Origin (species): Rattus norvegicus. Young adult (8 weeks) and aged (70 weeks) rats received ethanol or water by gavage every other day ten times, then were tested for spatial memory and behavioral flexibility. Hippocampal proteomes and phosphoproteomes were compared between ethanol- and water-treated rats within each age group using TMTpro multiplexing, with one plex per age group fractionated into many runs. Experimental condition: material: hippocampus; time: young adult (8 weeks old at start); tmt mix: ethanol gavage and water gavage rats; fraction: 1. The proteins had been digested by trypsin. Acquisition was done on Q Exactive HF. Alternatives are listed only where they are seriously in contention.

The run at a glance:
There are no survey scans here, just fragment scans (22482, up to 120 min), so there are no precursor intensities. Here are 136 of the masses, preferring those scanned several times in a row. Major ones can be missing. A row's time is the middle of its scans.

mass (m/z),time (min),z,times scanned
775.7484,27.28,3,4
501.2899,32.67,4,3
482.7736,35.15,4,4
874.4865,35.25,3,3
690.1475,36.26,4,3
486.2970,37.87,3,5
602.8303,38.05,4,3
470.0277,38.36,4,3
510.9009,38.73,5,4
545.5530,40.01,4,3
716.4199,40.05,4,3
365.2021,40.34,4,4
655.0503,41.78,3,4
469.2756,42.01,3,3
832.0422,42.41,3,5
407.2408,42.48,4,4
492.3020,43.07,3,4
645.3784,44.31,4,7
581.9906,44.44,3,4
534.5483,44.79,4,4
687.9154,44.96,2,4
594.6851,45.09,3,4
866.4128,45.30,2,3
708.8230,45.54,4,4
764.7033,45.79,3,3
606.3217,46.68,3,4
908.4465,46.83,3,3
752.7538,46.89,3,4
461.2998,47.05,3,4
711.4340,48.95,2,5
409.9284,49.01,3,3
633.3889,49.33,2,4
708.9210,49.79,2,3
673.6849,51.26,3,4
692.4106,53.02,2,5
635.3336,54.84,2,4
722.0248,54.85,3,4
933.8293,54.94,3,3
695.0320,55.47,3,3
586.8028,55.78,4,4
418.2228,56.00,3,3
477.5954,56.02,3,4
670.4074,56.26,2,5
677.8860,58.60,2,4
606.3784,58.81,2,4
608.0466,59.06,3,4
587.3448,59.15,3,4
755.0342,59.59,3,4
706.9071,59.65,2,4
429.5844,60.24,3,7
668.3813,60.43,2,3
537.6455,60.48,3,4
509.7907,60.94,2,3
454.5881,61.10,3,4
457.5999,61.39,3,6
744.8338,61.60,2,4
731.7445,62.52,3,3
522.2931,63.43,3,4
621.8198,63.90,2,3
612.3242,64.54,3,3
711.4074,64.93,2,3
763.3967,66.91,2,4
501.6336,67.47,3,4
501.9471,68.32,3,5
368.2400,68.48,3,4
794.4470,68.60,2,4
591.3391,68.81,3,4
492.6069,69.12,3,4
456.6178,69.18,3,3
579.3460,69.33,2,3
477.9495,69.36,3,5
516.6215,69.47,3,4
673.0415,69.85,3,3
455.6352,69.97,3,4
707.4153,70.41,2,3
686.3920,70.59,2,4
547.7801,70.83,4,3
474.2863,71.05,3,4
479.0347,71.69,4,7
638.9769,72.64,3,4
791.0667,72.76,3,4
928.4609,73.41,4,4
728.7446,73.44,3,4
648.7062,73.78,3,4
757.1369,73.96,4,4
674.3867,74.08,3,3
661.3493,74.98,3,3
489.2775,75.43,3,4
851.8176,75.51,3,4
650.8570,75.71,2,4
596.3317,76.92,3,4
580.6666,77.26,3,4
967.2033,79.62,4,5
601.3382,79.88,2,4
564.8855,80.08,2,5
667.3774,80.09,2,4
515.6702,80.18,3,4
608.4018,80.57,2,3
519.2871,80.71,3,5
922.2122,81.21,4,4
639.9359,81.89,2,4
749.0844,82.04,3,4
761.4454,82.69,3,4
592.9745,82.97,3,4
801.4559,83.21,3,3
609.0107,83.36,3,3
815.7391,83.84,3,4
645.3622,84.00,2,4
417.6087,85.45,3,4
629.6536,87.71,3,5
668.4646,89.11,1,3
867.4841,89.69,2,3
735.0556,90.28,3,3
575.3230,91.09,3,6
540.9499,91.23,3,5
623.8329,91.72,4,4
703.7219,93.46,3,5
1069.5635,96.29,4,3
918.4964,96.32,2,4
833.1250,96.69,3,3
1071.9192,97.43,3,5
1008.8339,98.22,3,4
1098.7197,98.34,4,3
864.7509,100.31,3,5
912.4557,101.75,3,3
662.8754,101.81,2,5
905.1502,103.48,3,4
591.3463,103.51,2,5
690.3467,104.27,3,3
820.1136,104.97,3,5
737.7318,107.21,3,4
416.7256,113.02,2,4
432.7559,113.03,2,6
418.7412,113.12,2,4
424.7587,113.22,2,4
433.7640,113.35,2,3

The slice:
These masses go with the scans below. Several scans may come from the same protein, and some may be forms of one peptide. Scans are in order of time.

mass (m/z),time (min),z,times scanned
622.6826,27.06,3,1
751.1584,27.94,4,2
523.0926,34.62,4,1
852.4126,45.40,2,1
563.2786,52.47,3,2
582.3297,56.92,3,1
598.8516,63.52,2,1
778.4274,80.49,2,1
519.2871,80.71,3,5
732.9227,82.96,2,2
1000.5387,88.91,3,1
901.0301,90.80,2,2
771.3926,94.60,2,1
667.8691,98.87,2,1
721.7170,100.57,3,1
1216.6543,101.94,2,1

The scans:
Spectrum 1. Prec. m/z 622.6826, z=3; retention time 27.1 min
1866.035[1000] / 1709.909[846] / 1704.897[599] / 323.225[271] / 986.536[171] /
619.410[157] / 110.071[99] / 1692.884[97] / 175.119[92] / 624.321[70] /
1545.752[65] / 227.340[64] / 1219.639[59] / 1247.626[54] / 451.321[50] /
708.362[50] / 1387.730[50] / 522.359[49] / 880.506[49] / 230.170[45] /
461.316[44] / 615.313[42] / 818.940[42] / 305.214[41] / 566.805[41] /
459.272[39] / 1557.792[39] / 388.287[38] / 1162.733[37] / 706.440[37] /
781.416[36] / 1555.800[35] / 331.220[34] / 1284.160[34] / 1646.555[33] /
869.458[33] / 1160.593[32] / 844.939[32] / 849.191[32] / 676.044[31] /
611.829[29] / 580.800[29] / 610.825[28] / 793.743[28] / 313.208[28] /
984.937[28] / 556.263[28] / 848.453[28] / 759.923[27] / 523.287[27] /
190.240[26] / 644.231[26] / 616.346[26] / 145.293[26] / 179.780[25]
Hits:
#1 (tmtpro)-RPGQQDSSSPAK(tmtpro) (confidence 99%)
From: non-specific serine/threonine protein kinase (Wnk2, A0A0G2KAS8)
Peak identities: 305.214 -> cleaved tag | 451.321 -> y1 | 461.316 -> b1 | 522.359 -> y2 | 580.800 -> b8++ | 615.313 -> b9-H2O++ | 619.410 -> y3 | 624.321 -> b9++ | 706.440 -> y4 | 708.362 -> b11++ | 880.506 -> y6 | 986.536 -> b6 | 1160.593 -> b8 | 1219.639 -> a9 | 1247.626 -> b9 | 1387.730 -> y11-H2O | 1866.035 -> precursor

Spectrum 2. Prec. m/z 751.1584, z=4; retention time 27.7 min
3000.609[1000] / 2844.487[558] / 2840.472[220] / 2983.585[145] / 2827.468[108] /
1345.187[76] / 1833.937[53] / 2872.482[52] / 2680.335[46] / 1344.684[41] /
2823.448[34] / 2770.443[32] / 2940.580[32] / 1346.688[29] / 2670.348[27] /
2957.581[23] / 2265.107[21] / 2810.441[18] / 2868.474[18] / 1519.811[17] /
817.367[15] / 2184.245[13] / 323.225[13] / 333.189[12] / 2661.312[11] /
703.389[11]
Hits: none found

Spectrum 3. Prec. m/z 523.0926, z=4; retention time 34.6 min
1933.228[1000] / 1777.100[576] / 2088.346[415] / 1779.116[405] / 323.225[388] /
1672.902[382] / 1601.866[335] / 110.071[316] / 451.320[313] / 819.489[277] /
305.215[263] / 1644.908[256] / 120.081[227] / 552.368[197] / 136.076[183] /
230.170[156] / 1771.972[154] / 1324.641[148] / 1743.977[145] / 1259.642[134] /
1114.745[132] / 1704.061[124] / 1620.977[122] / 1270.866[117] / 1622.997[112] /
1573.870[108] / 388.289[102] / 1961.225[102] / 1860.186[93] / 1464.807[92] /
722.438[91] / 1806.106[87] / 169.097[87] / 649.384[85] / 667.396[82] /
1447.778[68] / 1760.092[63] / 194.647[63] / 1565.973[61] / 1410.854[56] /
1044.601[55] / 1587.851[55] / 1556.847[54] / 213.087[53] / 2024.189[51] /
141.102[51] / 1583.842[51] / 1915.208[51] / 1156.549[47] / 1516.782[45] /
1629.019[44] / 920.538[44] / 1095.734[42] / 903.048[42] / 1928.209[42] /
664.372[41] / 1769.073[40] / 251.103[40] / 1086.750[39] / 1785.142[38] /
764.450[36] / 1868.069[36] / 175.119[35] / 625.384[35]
Hits:
#1 (tmtpro)-K(tmtpro)K(tmtpro)TPPSSK(tmtpro) (confidence 90%)
From: AP-3 complex subunit beta (Ap3b2, A0ABK0LE23)
Peak identities: 305.215 -> cleaved tag | 451.320 -> y1 | 625.384 -> y3 | 722.438 -> y4 | 819.489 -> y5 | 920.538 -> y6 | 1270.866 -> b3

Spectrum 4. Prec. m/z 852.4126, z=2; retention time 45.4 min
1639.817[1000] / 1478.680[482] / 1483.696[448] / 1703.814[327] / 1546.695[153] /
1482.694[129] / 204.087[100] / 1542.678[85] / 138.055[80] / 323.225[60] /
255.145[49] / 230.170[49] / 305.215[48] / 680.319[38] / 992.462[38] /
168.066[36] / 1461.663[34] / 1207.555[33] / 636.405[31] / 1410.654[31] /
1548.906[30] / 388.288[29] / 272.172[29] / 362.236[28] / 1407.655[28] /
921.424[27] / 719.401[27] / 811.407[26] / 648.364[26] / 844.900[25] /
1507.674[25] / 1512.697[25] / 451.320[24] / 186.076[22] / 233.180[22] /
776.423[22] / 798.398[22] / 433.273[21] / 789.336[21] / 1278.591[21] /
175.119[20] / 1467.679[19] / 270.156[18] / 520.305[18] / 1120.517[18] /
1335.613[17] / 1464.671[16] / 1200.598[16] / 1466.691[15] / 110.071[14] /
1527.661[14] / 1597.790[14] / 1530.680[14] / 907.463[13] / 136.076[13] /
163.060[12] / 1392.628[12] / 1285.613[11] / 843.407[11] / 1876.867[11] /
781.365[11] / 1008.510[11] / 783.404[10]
Hits:
#1 (tmtpro)-GASQAGMTGYGM(ox)PR (confidence 75%)
#2 (tmtpro)-GASQAGM(ox)TGYGMPR (confidence 10%)
Localization is not certain.
From: Transgelin-3 (Tagln3, P37805) (or a close relative)
Peak identities, assuming the first: 136.076 -> Imm-Y | 175.119 -> y1 | 255.145 -> y2-NH3 | 272.172 -> y2 | 305.215 -> cleaved tag | 362.236 -> b1 | 433.273 -> b2 | 520.305 -> b3 | 648.364 -> b4 | 719.401 -> b5 | 776.423 -> b6 | 843.407 -> precursor-H2O++ | 907.463 -> b7 | 921.424 -> y9-CH4SO | 992.462 -> y10-CH4SO | 1008.510 -> b8 | 1120.517 -> y11-CH4SO | 1207.555 -> y12-CH4SO | 1278.591 -> y13-CH4SO | 1285.613 -> b11 | 1703.814 -> precursor

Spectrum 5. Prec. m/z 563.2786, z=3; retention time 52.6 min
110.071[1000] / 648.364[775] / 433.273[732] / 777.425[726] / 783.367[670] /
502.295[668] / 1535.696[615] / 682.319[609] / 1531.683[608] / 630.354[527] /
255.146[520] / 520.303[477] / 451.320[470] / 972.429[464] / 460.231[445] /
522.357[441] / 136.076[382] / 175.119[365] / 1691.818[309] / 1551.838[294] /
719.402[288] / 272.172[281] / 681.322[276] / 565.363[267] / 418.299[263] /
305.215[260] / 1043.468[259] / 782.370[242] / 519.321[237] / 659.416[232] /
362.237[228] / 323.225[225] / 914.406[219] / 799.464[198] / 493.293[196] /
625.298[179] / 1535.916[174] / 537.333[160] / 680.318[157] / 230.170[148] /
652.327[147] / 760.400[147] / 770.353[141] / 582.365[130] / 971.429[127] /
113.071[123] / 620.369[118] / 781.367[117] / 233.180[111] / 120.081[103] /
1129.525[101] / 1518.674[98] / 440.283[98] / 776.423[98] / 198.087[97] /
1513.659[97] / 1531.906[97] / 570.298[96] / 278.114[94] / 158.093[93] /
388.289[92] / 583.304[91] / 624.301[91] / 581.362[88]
Hits:
#1 (tmtpro)-GASQAGMTGYGMPR (confidence 99%)
From: Transgelin-3 (Tagln3, P37805) (or a close relative)
Peak identities: 136.076 -> Imm-Y | 158.093 -> y1-NH3 | 175.119 -> y1 | 255.146 -> y2-NH3 | 272.172 -> y2 | 278.114 -> GYG internal | 305.215 -> cleaved tag | 362.237 -> b1 | 433.273 -> b2 | 460.231 -> y4 | 502.295 -> b3-H2O | 520.303 -> b3 | 620.369 -> a4 | 630.354 -> b4-H2O | 648.364 -> b4 | 680.318 -> y6 | 719.402 -> b5 | 776.423 -> b6 | 781.367 -> y7

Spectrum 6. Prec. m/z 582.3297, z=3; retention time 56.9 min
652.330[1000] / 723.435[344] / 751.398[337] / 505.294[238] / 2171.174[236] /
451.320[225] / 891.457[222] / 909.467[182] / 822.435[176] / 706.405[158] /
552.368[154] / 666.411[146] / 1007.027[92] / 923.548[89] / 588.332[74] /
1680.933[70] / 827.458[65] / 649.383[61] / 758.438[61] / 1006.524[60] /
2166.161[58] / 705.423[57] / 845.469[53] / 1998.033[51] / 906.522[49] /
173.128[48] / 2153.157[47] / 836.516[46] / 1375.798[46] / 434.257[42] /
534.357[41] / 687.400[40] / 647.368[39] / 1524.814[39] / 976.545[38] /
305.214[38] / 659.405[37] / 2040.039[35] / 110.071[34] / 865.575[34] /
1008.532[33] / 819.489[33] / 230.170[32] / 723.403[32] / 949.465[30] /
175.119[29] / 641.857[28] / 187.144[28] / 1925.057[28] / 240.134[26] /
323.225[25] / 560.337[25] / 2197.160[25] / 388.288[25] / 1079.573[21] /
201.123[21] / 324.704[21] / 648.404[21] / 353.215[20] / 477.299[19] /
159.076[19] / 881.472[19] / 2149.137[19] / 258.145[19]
Hits:
#1 (tmtpro)-EAM(ox)VASLGNTK(tmtpro) (confidence 99%)
From: Adenylate kinase 5 (Ak5, A0A8I6GL77)
Peak identities: 159.076 -> AS internal | 173.128 -> SL-CO internal | 201.123 -> SL internal | 240.134 -> VAS-H2O internal | 258.145 -> VAS internal | 305.214 -> cleaved tag | 324.704 -> y3-H2O++ | 353.215 -> y4-H2O++ | 434.257 -> b1 | 451.320 -> y1 | 477.299 -> a2 | 505.294 -> b2 | 534.357 -> y2-H2O | 552.368 -> y2 | 588.332 -> b3-CH4SO | 647.368 -> y10-H2O++ | 648.404 -> y3-H2O | 649.383 -> y3-NH3 | 652.330 -> b3 | 666.411 -> y3 | 687.400 -> b4-CH4SO | 705.423 -> y4-H2O | 706.405 -> y4-NH3 | 723.403 -> a4 | 723.435 -> y4 | 751.398 -> b4 | 758.438 -> b5-CH4SO | 819.489 -> y5-NH3 | 822.435 -> b5 | 836.516 -> y5 | 845.469 -> b6-CH4SO | 881.472 -> a6 | 891.457 -> b6-H2O | 906.522 -> y6-NH3 | 909.467 -> b6 | 923.548 -> y6 | 1079.573 -> b8

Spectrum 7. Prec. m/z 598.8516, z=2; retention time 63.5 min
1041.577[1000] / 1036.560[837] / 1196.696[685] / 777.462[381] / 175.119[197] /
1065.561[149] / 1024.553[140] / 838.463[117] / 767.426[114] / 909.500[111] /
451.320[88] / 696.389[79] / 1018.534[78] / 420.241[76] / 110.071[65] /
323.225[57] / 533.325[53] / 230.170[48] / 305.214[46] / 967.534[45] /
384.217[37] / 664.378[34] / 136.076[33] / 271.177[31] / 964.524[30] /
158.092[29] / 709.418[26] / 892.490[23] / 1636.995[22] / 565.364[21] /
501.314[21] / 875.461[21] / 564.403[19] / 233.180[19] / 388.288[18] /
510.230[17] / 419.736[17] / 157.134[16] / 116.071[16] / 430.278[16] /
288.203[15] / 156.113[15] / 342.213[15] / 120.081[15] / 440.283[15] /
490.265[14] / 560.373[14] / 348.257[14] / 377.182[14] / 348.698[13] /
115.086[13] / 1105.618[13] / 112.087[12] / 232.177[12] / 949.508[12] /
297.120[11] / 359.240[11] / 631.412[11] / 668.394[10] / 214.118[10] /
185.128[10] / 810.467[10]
Hits:
#1 (tmtpro)-DIYAAAIR (confidence 99%)
From: HECT domain E3 ubiquitin protein ligase 4 (Hectd4, A0A8I5ZZM0)
Peak identities: 112.087 -> Imm-R-NH3 | 136.076 -> Imm-Y | 158.092 -> y1-NH3 | 175.119 -> y1 | 214.118 -> AAA internal | 271.177 -> y2-NH3 | 288.203 -> y2 | 305.214 -> cleaved tag | 342.213 -> y3-NH3 | 359.240 -> y3 | 377.182 -> YAAA internal | 420.241 -> b1 | 430.278 -> y4 | 501.314 -> y5 | 533.325 -> b2 | 664.378 -> y6 | 668.394 -> a3 | 696.389 -> b3 | 767.426 -> b4 | 777.462 -> y7 | 810.467 -> a5 | 838.463 -> b5 | 909.500 -> b6 | 1196.696 -> precursor

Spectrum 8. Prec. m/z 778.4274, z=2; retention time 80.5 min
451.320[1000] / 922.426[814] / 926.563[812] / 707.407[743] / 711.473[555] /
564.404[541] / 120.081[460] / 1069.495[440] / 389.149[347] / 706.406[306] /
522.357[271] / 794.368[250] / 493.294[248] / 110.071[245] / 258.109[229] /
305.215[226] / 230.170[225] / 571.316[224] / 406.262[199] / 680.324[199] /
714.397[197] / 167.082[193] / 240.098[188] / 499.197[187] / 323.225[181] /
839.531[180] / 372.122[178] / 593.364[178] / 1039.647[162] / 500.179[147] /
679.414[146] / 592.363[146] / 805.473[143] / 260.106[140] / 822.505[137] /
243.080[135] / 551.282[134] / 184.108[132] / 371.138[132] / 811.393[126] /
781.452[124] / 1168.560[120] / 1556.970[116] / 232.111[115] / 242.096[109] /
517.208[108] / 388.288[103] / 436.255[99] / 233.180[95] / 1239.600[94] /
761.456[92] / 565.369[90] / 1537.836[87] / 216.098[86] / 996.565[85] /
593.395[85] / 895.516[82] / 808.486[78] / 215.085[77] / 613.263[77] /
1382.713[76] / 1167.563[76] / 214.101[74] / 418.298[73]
Hits:
#1 QMEQISQFLK(tmtpro) (confidence 99%)
From: Transgelin-3 (Tagln3, P37805)
Peak identities: 120.081 -> Imm-F | 216.098 -> SQ internal | 232.111 -> a2 | 240.098 -> EQ-H2O internal | 242.096 -> b2-H2O | 243.080 -> b2-NH3 | 258.109 -> EQ internal | 260.106 -> b2 | 305.215 -> cleaved tag | 371.138 -> b3-H2O | 372.122 -> b3-NH3 | 389.149 -> b3 | 451.320 -> y1 | 499.197 -> b4-H2O | 500.179 -> b4-NH3 | 517.208 -> b4 | 564.404 -> y2 | 613.263 -> b5-NH3 | 711.473 -> y3 | 714.397 -> y9++ | 822.505 -> y4-NH3 | 839.531 -> y4 | 926.563 -> y5 | 1039.647 -> y6

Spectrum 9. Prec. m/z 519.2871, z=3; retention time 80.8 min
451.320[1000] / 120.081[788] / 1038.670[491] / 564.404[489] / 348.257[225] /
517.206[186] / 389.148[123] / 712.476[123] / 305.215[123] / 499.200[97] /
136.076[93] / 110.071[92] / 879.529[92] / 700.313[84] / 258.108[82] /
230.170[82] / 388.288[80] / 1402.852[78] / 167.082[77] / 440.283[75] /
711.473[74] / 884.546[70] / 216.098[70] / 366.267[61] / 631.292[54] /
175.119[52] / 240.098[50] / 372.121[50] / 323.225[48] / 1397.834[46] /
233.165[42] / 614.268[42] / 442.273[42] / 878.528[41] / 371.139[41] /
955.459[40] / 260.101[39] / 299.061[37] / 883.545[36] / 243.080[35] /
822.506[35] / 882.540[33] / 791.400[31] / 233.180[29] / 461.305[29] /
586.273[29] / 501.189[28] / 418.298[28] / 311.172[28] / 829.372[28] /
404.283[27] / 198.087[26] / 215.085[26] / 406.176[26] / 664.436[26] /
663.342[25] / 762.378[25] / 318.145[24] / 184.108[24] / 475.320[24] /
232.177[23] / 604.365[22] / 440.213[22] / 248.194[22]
Same neutral mass as scan 8, in a different charge state and at about the same time. The peaks in common include scan 8's b3, b4, y1, y2 and y3.
Hits:
#1 QMEQISQFLK(tmtpro) (confidence 99%)
From: Transgelin-3 (Tagln3, P37805)
Peak identities: 120.081 -> Imm-F | 198.087 -> SQ-H2O internal | 216.098 -> SQ internal | 240.098 -> EQ-H2O internal | 243.080 -> b2-NH3 | 258.108 -> EQ internal | 305.215 -> cleaved tag | 371.139 -> b3-H2O | 372.121 -> b3-NH3 | 389.148 -> b3 | 451.320 -> y1 | 499.200 -> b4-H2O | 517.206 -> b4 | 564.404 -> y2 | 711.473 -> y3 | 822.506 -> y4-NH3

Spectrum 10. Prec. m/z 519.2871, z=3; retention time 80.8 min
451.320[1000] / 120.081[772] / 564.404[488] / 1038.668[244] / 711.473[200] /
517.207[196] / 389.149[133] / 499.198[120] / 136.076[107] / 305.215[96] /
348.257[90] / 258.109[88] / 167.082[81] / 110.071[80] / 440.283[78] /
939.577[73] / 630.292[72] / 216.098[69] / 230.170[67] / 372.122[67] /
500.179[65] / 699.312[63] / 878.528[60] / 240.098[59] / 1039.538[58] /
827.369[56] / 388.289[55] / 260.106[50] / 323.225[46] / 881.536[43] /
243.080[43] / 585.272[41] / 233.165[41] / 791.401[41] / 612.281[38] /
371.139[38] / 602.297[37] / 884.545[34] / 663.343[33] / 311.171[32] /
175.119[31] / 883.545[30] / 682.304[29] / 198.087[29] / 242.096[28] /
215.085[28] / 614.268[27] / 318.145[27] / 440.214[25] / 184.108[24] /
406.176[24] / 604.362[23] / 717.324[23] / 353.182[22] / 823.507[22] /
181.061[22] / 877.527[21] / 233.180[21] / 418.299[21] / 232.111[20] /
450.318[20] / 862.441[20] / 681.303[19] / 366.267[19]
The same precursor as scan 9 and at about the same time. Recurring here: that scan's b3, b4, y1, y2 and y3.
Hits:
#1 QMEQISQFLK(tmtpro) (confidence 99%)
From: Transgelin-3 (Tagln3, P37805)
Peak identities: 120.081 -> Imm-F | 198.087 -> SQ-H2O internal | 216.098 -> SQ internal | 232.111 -> a2 | 240.098 -> EQ-H2O internal | 242.096 -> b2-H2O | 243.080 -> b2-NH3 | 258.109 -> EQ internal | 260.106 -> b2 | 305.215 -> cleaved tag | 371.139 -> b3-H2O | 372.122 -> b3-NH3 | 389.149 -> b3 | 451.320 -> y1 | 499.198 -> b4-H2O | 500.179 -> b4-NH3 | 517.207 -> b4 | 564.404 -> y2 | 602.297 -> a5 | 612.281 -> b5-H2O | 630.292 -> b5 | 699.312 -> b6-H2O | 711.473 -> y3 | 717.324 -> b6 | 827.369 -> b7-H2O

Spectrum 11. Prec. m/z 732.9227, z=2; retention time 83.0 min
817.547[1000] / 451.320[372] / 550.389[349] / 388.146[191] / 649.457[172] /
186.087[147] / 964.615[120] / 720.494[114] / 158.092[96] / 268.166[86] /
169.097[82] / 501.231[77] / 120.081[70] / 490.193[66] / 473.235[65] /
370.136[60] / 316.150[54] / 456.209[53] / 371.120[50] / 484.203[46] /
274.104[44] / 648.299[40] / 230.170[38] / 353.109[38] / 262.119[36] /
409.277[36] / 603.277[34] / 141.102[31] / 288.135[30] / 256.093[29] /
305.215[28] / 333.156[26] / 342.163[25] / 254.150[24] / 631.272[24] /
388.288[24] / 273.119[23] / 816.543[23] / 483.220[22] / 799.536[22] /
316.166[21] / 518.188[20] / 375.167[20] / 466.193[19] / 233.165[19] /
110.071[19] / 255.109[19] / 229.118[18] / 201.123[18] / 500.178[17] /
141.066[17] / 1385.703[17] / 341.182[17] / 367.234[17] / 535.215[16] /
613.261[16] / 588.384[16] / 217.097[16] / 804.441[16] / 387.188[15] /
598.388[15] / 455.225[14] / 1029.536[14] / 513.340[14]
Hits:
#1 NASDLFPAVVK(tmtpro) (confidence 99%)
From: AP-3 complex subunit beta (Ap3b2, A0ABK0LE23)
Peak identities: 120.081 -> Imm-F | 141.102 -> PA-CO internal | 158.092 -> a2 | 169.097 -> PA internal | 186.087 -> b2 | 201.123 -> DL-CO internal | 229.118 -> DL internal | 255.109 -> b3-H2O | 256.093 -> b3-NH3 | 268.166 -> PAV internal | 273.119 -> b3 | 274.104 -> ASD internal | 305.215 -> cleaved tag | 316.150 -> SDL internal | 316.166 -> FPA internal | 367.234 -> PAVV internal | 370.136 -> b4-H2O | 371.120 -> b4-NH3 | 387.188 -> ASDL internal | 388.146 -> b4 | 409.277 -> y5++ | 451.320 -> y1 | 473.235 -> a5 | 483.220 -> b5-H2O | 484.203 -> b5-NH3 | 501.231 -> b5 | 550.389 -> y2 | 631.272 -> b6-NH3 | 648.299 -> b6 | 649.457 -> y3 | 720.494 -> y4 | 817.547 -> y5 | 964.615 -> y6

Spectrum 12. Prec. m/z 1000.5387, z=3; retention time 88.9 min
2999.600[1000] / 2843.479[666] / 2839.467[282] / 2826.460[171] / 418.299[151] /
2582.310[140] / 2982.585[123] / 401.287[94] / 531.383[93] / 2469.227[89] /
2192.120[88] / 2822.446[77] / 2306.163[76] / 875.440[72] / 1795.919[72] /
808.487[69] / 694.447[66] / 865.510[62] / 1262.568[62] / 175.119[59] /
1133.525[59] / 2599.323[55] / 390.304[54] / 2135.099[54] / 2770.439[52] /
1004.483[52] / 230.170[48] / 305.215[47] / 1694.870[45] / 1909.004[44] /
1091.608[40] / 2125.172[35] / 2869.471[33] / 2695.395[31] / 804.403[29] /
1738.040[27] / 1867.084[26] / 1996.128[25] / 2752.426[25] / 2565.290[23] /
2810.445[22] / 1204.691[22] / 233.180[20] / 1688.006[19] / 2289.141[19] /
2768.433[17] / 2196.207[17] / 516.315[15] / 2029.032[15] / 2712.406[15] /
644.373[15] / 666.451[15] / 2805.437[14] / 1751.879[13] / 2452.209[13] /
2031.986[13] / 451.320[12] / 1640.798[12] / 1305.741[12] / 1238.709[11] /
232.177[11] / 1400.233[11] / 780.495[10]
Hits:
#1 (tmtpro)-ILYNGPEITK(tmtpro)EEEAC(cam)QDLLR (confidence 99%)
From: HECT domain E3 ubiquitin protein ligase 4 (Hectd4, A0A8I5ZZM0)
Peak identities: 175.119 -> y1 | 305.215 -> cleaved tag | 390.304 -> a1 | 401.287 -> y3 | 418.299 -> b1 | 516.315 -> y4 | 531.383 -> b2 | 644.373 -> y5 | 666.451 -> a3 | 694.447 -> b3 | 780.495 -> a4 | 804.403 -> y6 | 808.487 -> b4 | 865.510 -> b5 | 875.440 -> y7 | 1004.483 -> y8 | 1091.608 -> b7 | 1133.525 -> y9 | 1204.691 -> b8 | 1262.568 -> y10 | 1305.741 -> b9 | 1694.870 -> y11 | 1738.040 -> b10 | 1795.919 -> y12 | 1867.084 -> b11 | 1909.004 -> y13 | 1996.128 -> b12 | 2125.172 -> b13 | 2135.099 -> y15 | 2192.120 -> y16 | 2196.207 -> b14 | 2289.141 -> y17-NH3 | 2306.163 -> y17 | 2452.209 -> y18-NH3 | 2469.227 -> y18 | 2565.290 -> y19-NH3 | 2582.310 -> y19 | 2599.323 -> b17 | 2695.395 -> b18-NH3 | 2712.406 -> b18 | 2999.600 -> precursor

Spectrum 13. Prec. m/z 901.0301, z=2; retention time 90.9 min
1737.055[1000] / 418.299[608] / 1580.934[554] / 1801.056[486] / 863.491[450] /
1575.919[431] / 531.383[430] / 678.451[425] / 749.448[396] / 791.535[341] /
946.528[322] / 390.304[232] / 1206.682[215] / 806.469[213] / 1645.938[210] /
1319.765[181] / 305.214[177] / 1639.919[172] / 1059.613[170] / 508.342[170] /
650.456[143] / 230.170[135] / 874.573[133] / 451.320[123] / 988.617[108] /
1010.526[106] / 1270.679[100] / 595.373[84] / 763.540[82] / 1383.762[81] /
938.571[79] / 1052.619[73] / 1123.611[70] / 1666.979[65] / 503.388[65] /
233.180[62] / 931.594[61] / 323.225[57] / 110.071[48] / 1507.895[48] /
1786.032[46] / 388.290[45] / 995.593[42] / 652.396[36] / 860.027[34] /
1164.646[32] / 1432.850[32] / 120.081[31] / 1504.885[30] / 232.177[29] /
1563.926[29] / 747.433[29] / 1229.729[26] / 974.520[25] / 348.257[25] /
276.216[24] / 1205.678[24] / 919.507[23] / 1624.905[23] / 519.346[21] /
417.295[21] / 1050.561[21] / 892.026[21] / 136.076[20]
Hits:
#1 (tmtpro)-IIFLM(ox)GGPGSGK(tmtpro) (confidence 99%)
From: Adenylate kinase 5 (Ak5, A0A8I6GL77)
Peak identities: 120.081 -> Imm-F | 305.214 -> cleaved tag | 390.304 -> a1 | 418.299 -> b1 | 451.320 -> y1 | 503.388 -> a2 | 508.342 -> y2 | 531.383 -> b2 | 595.373 -> y3 | 650.456 -> a3 | 652.396 -> y4 | 678.451 -> b3 | 749.448 -> y5 | 763.540 -> a4 | 791.535 -> b4 | 806.469 -> y6 | 863.491 -> y7 | 874.573 -> b5-CH4SO | 892.026 -> precursor-H2O++ | 931.594 -> b6-CH4SO | 938.571 -> b5 | 946.528 -> y8-CH4SO | 988.617 -> b7-CH4SO | 995.593 -> b6 | 1010.526 -> y8 | 1052.619 -> b7 | 1059.613 -> y9-CH4SO | 1123.611 -> y9 | 1206.682 -> b9 | 1229.729 -> b10-CH4SO | 1270.679 -> y10 | 1319.765 -> y11-CH4SO | 1383.762 -> y11 | 1801.056 -> precursor

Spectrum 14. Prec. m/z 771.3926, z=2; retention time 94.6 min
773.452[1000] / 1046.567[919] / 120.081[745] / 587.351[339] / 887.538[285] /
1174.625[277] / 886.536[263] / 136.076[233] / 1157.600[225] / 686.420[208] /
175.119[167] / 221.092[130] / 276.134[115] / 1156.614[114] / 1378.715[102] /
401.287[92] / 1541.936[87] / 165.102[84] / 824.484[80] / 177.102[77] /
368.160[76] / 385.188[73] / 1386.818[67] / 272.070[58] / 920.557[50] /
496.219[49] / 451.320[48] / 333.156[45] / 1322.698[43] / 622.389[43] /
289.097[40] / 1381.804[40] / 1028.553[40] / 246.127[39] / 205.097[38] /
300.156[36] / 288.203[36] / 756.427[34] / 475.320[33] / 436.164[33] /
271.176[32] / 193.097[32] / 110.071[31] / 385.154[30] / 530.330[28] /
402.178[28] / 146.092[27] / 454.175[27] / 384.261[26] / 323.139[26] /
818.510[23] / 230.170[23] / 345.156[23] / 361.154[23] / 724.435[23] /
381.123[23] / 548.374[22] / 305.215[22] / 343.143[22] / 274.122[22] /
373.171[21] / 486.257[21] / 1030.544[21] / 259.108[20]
Hits:
#1 YGFQC(cam)ISVGELLR (confidence 99%)
From: Adenylate kinase 5 (Ak5, A0A8I6GL77)
Peak identities: 120.081 -> Imm-F | 136.076 -> Imm-Y | 175.119 -> y1 | 177.102 -> GF-CO internal | 193.097 -> a2 | 205.097 -> GF internal | 221.092 -> b2 | 246.127 -> C(cam)I-CO internal | 271.176 -> y2-NH3 | 274.122 -> C(cam)I internal | 276.134 -> FQ internal | 288.203 -> y2 | 289.097 -> QC(cam) internal | 300.156 -> GEL internal | 333.156 -> GFQ internal | 343.143 -> C(cam)IS-H2O internal | 361.154 -> C(cam)IS internal | 368.160 -> b3 | 373.171 -> SVGE internal | 384.261 -> y3-NH3 | 401.287 -> y3 | 402.178 -> QC(cam)I internal | 436.164 -> FQC(cam) internal | 496.219 -> b4 | 530.330 -> y4 | 587.351 -> y5 | 686.420 -> y6 | 756.427 -> y7-NH3 | 773.452 -> y7 | 886.536 -> y8 | 887.538 -> y8 isotope | 1028.553 -> y9-H2O | 1046.567 -> y9 | 1156.614 -> y10-H2O | 1157.600 -> y10-NH3 | 1174.625 -> y10 | 1378.715 -> y12

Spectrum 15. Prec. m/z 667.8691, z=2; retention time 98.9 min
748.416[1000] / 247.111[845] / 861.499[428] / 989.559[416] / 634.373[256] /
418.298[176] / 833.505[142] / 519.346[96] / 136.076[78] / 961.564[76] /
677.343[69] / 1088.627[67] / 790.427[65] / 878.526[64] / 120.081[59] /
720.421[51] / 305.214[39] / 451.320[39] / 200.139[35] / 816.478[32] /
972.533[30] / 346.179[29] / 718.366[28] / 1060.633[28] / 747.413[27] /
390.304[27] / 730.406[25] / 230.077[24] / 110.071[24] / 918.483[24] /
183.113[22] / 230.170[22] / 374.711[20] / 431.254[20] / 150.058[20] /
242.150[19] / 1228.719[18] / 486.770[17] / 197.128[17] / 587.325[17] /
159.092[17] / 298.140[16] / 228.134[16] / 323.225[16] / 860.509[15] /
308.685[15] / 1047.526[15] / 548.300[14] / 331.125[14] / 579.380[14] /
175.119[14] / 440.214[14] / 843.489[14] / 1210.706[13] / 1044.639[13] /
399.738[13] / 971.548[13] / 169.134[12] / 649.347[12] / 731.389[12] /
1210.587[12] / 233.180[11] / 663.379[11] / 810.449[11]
Hits:
#1 (tmtpro)-LTDNIQVPM (confidence 99%)
From: AP-3 complex subunit beta (Ap3b2, A0ABK0LE23)
Peak identities: 150.058 -> y1 | 169.134 -> VP-CO internal | 197.128 -> VP internal | 200.139 -> NI-CO internal | 228.134 -> NI internal | 230.077 -> DN internal | 242.150 -> IQ internal | 247.111 -> y2 | 305.214 -> cleaved tag | 331.125 -> TDN internal | 346.179 -> y3 | 390.304 -> a1 | 418.298 -> b1 | 519.346 -> b2 | 587.325 -> y5 | 634.373 -> b3 | 720.421 -> a4 | 730.406 -> b4-H2O | 731.389 -> b4-NH3 | 748.416 -> b4 | 833.505 -> a5 | 843.489 -> b5-H2O | 861.499 -> b5 | 961.564 -> a6 | 971.548 -> b6-H2O | 972.533 -> b6-NH3 | 989.559 -> b6 | 1060.633 -> a7 | 1088.627 -> b7

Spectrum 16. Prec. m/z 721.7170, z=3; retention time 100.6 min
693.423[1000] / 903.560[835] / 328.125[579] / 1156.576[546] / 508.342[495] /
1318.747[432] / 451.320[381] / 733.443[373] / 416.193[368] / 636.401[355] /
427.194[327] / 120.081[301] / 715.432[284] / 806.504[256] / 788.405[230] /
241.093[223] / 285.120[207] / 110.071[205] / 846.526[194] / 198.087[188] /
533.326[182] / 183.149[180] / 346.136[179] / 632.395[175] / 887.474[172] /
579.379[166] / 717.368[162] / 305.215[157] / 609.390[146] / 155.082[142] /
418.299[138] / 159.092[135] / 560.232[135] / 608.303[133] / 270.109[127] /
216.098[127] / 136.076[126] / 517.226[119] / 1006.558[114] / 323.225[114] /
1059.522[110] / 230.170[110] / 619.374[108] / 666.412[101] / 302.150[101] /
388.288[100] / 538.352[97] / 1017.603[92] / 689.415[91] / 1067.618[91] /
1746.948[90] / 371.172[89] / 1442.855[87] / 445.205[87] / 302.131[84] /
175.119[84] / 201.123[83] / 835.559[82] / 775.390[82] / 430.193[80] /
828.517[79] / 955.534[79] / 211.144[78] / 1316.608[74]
Hits:
#1 (tmtpro)-LDVTLC(cam)PGDVAGIGWER isolated at M+1 (confidence 99%)
From: HECT domain E3 ubiquitin protein ligase 4 (Hectd4, A0A8I5ZZM0)
Peak identities: 159.092 -> Imm-W | 175.119 -> y1 | 270.109 -> PGD internal | 305.215 -> cleaved tag | 418.299 -> b1 | 533.326 -> b2 | 632.395 -> b3 | 715.432 -> b4-H2O | 717.368 -> y6 | 733.443 -> b4 | 788.405 -> y7 | 828.517 -> b5-H2O | 846.526 -> b5 | 887.474 -> y8 | 1006.558 -> b6 | 1059.522 -> y10 | 1156.576 -> y11 | 1316.608 -> y12

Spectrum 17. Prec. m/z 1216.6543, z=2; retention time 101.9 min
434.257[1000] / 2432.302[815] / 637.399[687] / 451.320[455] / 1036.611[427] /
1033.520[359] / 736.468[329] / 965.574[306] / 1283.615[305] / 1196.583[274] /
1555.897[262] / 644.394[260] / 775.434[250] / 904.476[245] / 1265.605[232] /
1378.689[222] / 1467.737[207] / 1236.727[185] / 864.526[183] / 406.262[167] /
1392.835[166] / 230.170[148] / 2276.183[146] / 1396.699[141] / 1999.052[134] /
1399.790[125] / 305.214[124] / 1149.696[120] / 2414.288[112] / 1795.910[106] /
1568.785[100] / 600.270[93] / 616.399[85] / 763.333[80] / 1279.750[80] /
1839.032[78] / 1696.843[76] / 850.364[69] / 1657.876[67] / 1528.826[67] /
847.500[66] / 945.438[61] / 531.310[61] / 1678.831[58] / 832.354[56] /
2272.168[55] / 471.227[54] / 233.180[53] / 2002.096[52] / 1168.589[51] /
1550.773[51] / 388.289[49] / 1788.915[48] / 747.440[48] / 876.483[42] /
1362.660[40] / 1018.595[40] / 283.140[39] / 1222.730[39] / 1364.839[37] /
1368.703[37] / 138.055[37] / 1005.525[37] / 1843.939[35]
Hits:
#1 (tmtpro)-EPLMEEYSIATQVWK(tmtpro) (confidence 99%)
From: AMP deaminase 2 (Ampd2, Q02356)
Peak identities: 305.214 -> cleaved tag | 406.262 -> a1 | 434.257 -> b1 | 451.320 -> y1 | 471.227 -> PLME internal | 531.310 -> b2 | 600.270 -> PLMEE internal | 616.399 -> a3 | 637.399 -> y2 | 644.394 -> b3 | 736.468 -> y3 | 747.440 -> a4 | 763.333 -> PLMEEY internal | 775.434 -> b4 | 847.500 -> y4-NH3 | 864.526 -> y4 | 876.483 -> a5 | 904.476 -> b5 | 965.574 -> y5 | 1005.525 -> a6 | 1018.595 -> y6-H2O | 1033.520 -> b6 | 1036.611 -> y6 | 1149.696 -> y7 | 1168.589 -> a7 | 1196.583 -> b7 | 1236.727 -> y8 | 1265.605 -> b8-H2O | 1283.615 -> b8 | 1368.703 -> a9 | 1378.689 -> b9-H2O | 1396.699 -> b9 | 1399.790 -> y9 | 1467.737 -> b10 | 1528.826 -> y10 | 1550.773 -> b11-H2O | 1568.785 -> b11 | 1657.876 -> y11 | 1678.831 -> b12-H2O | 1696.843 -> b12 | 1788.915 -> y12 | 1795.910 -> b13 | 1999.052 -> y14 | 2432.302 -> precursor

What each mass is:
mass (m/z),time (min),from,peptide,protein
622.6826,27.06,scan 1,(tmtpro)-RPGQQDSSSPAK(tmtpro),Wnk2
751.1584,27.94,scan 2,not assigned,-
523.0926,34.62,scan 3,(tmtpro)-K(tmtpro)K(tmtpro)TPPSSK(tmtpro),Ap3b2
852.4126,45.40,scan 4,(tmtpro)-GASQAGMTGYGM(ox)PR (site uncertain),Tagln3 (or a close relative)
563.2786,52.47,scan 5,(tmtpro)-GASQAGMTGYGMPR,Tagln3 (or a close relative)
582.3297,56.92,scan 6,(tmtpro)-EAM(ox)VASLGNTK(tmtpro),Ak5
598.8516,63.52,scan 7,(tmtpro)-DIYAAAIR,Hectd4
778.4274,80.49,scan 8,QMEQISQFLK(tmtpro),Tagln3
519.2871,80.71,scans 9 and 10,QMEQISQFLK(tmtpro),Tagln3
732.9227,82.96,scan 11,NASDLFPAVVK(tmtpro),Ap3b2
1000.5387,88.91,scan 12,(tmtpro)-ILYNGPEITK(tmtpro)EEEAC(cam)QDLLR,Hectd4
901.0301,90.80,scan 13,(tmtpro)-IIFLM(ox)GGPGSGK(tmtpro),Ak5
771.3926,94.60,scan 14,YGFQC(cam)ISVGELLR,Ak5
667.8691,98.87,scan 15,(tmtpro)-LTDNIQVPM,Ap3b2
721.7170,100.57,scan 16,(tmtpro)-LDVTLC(cam)PGDVAGIGWER isolated at M+1,Hectd4
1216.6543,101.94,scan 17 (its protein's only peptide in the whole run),(tmtpro)-EPLMEEYSIATQVWK(tmtpro),Ampd2 (rests on one peptide)

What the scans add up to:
- Scans 3, 11 and 15: 3 peptides of AP-3 complex subunit beta (Ap3b2, A0ABK0LE23). These scans cover residues 113-123, 534-542 and 834-841 of its 1125 residues.
- Scans 4, 5, 8, 9 and 10: 2 peptides of Transgelin-3 (Tagln3, P37805). These scans cover residues 89-98 and 183-196 of its 199 residues. 1 of the peptides could also come from a close relative.
- Scans 6, 13 and 14: 3 peptides of Adenylate kinase 5 (Ak5, A0A8I6GL77). These scans cover residues 212-224, 434-445 and 502-512 of its 618 residues.
- Scans 7, 12 and 16: 3 peptides of HECT domain E3 ubiquitin protein ligase 4 (Hectd4, A0A8I5ZZM0). These scans cover residues 1298-1317, 2571-2587 and 4327-4334 of its 4506 residues.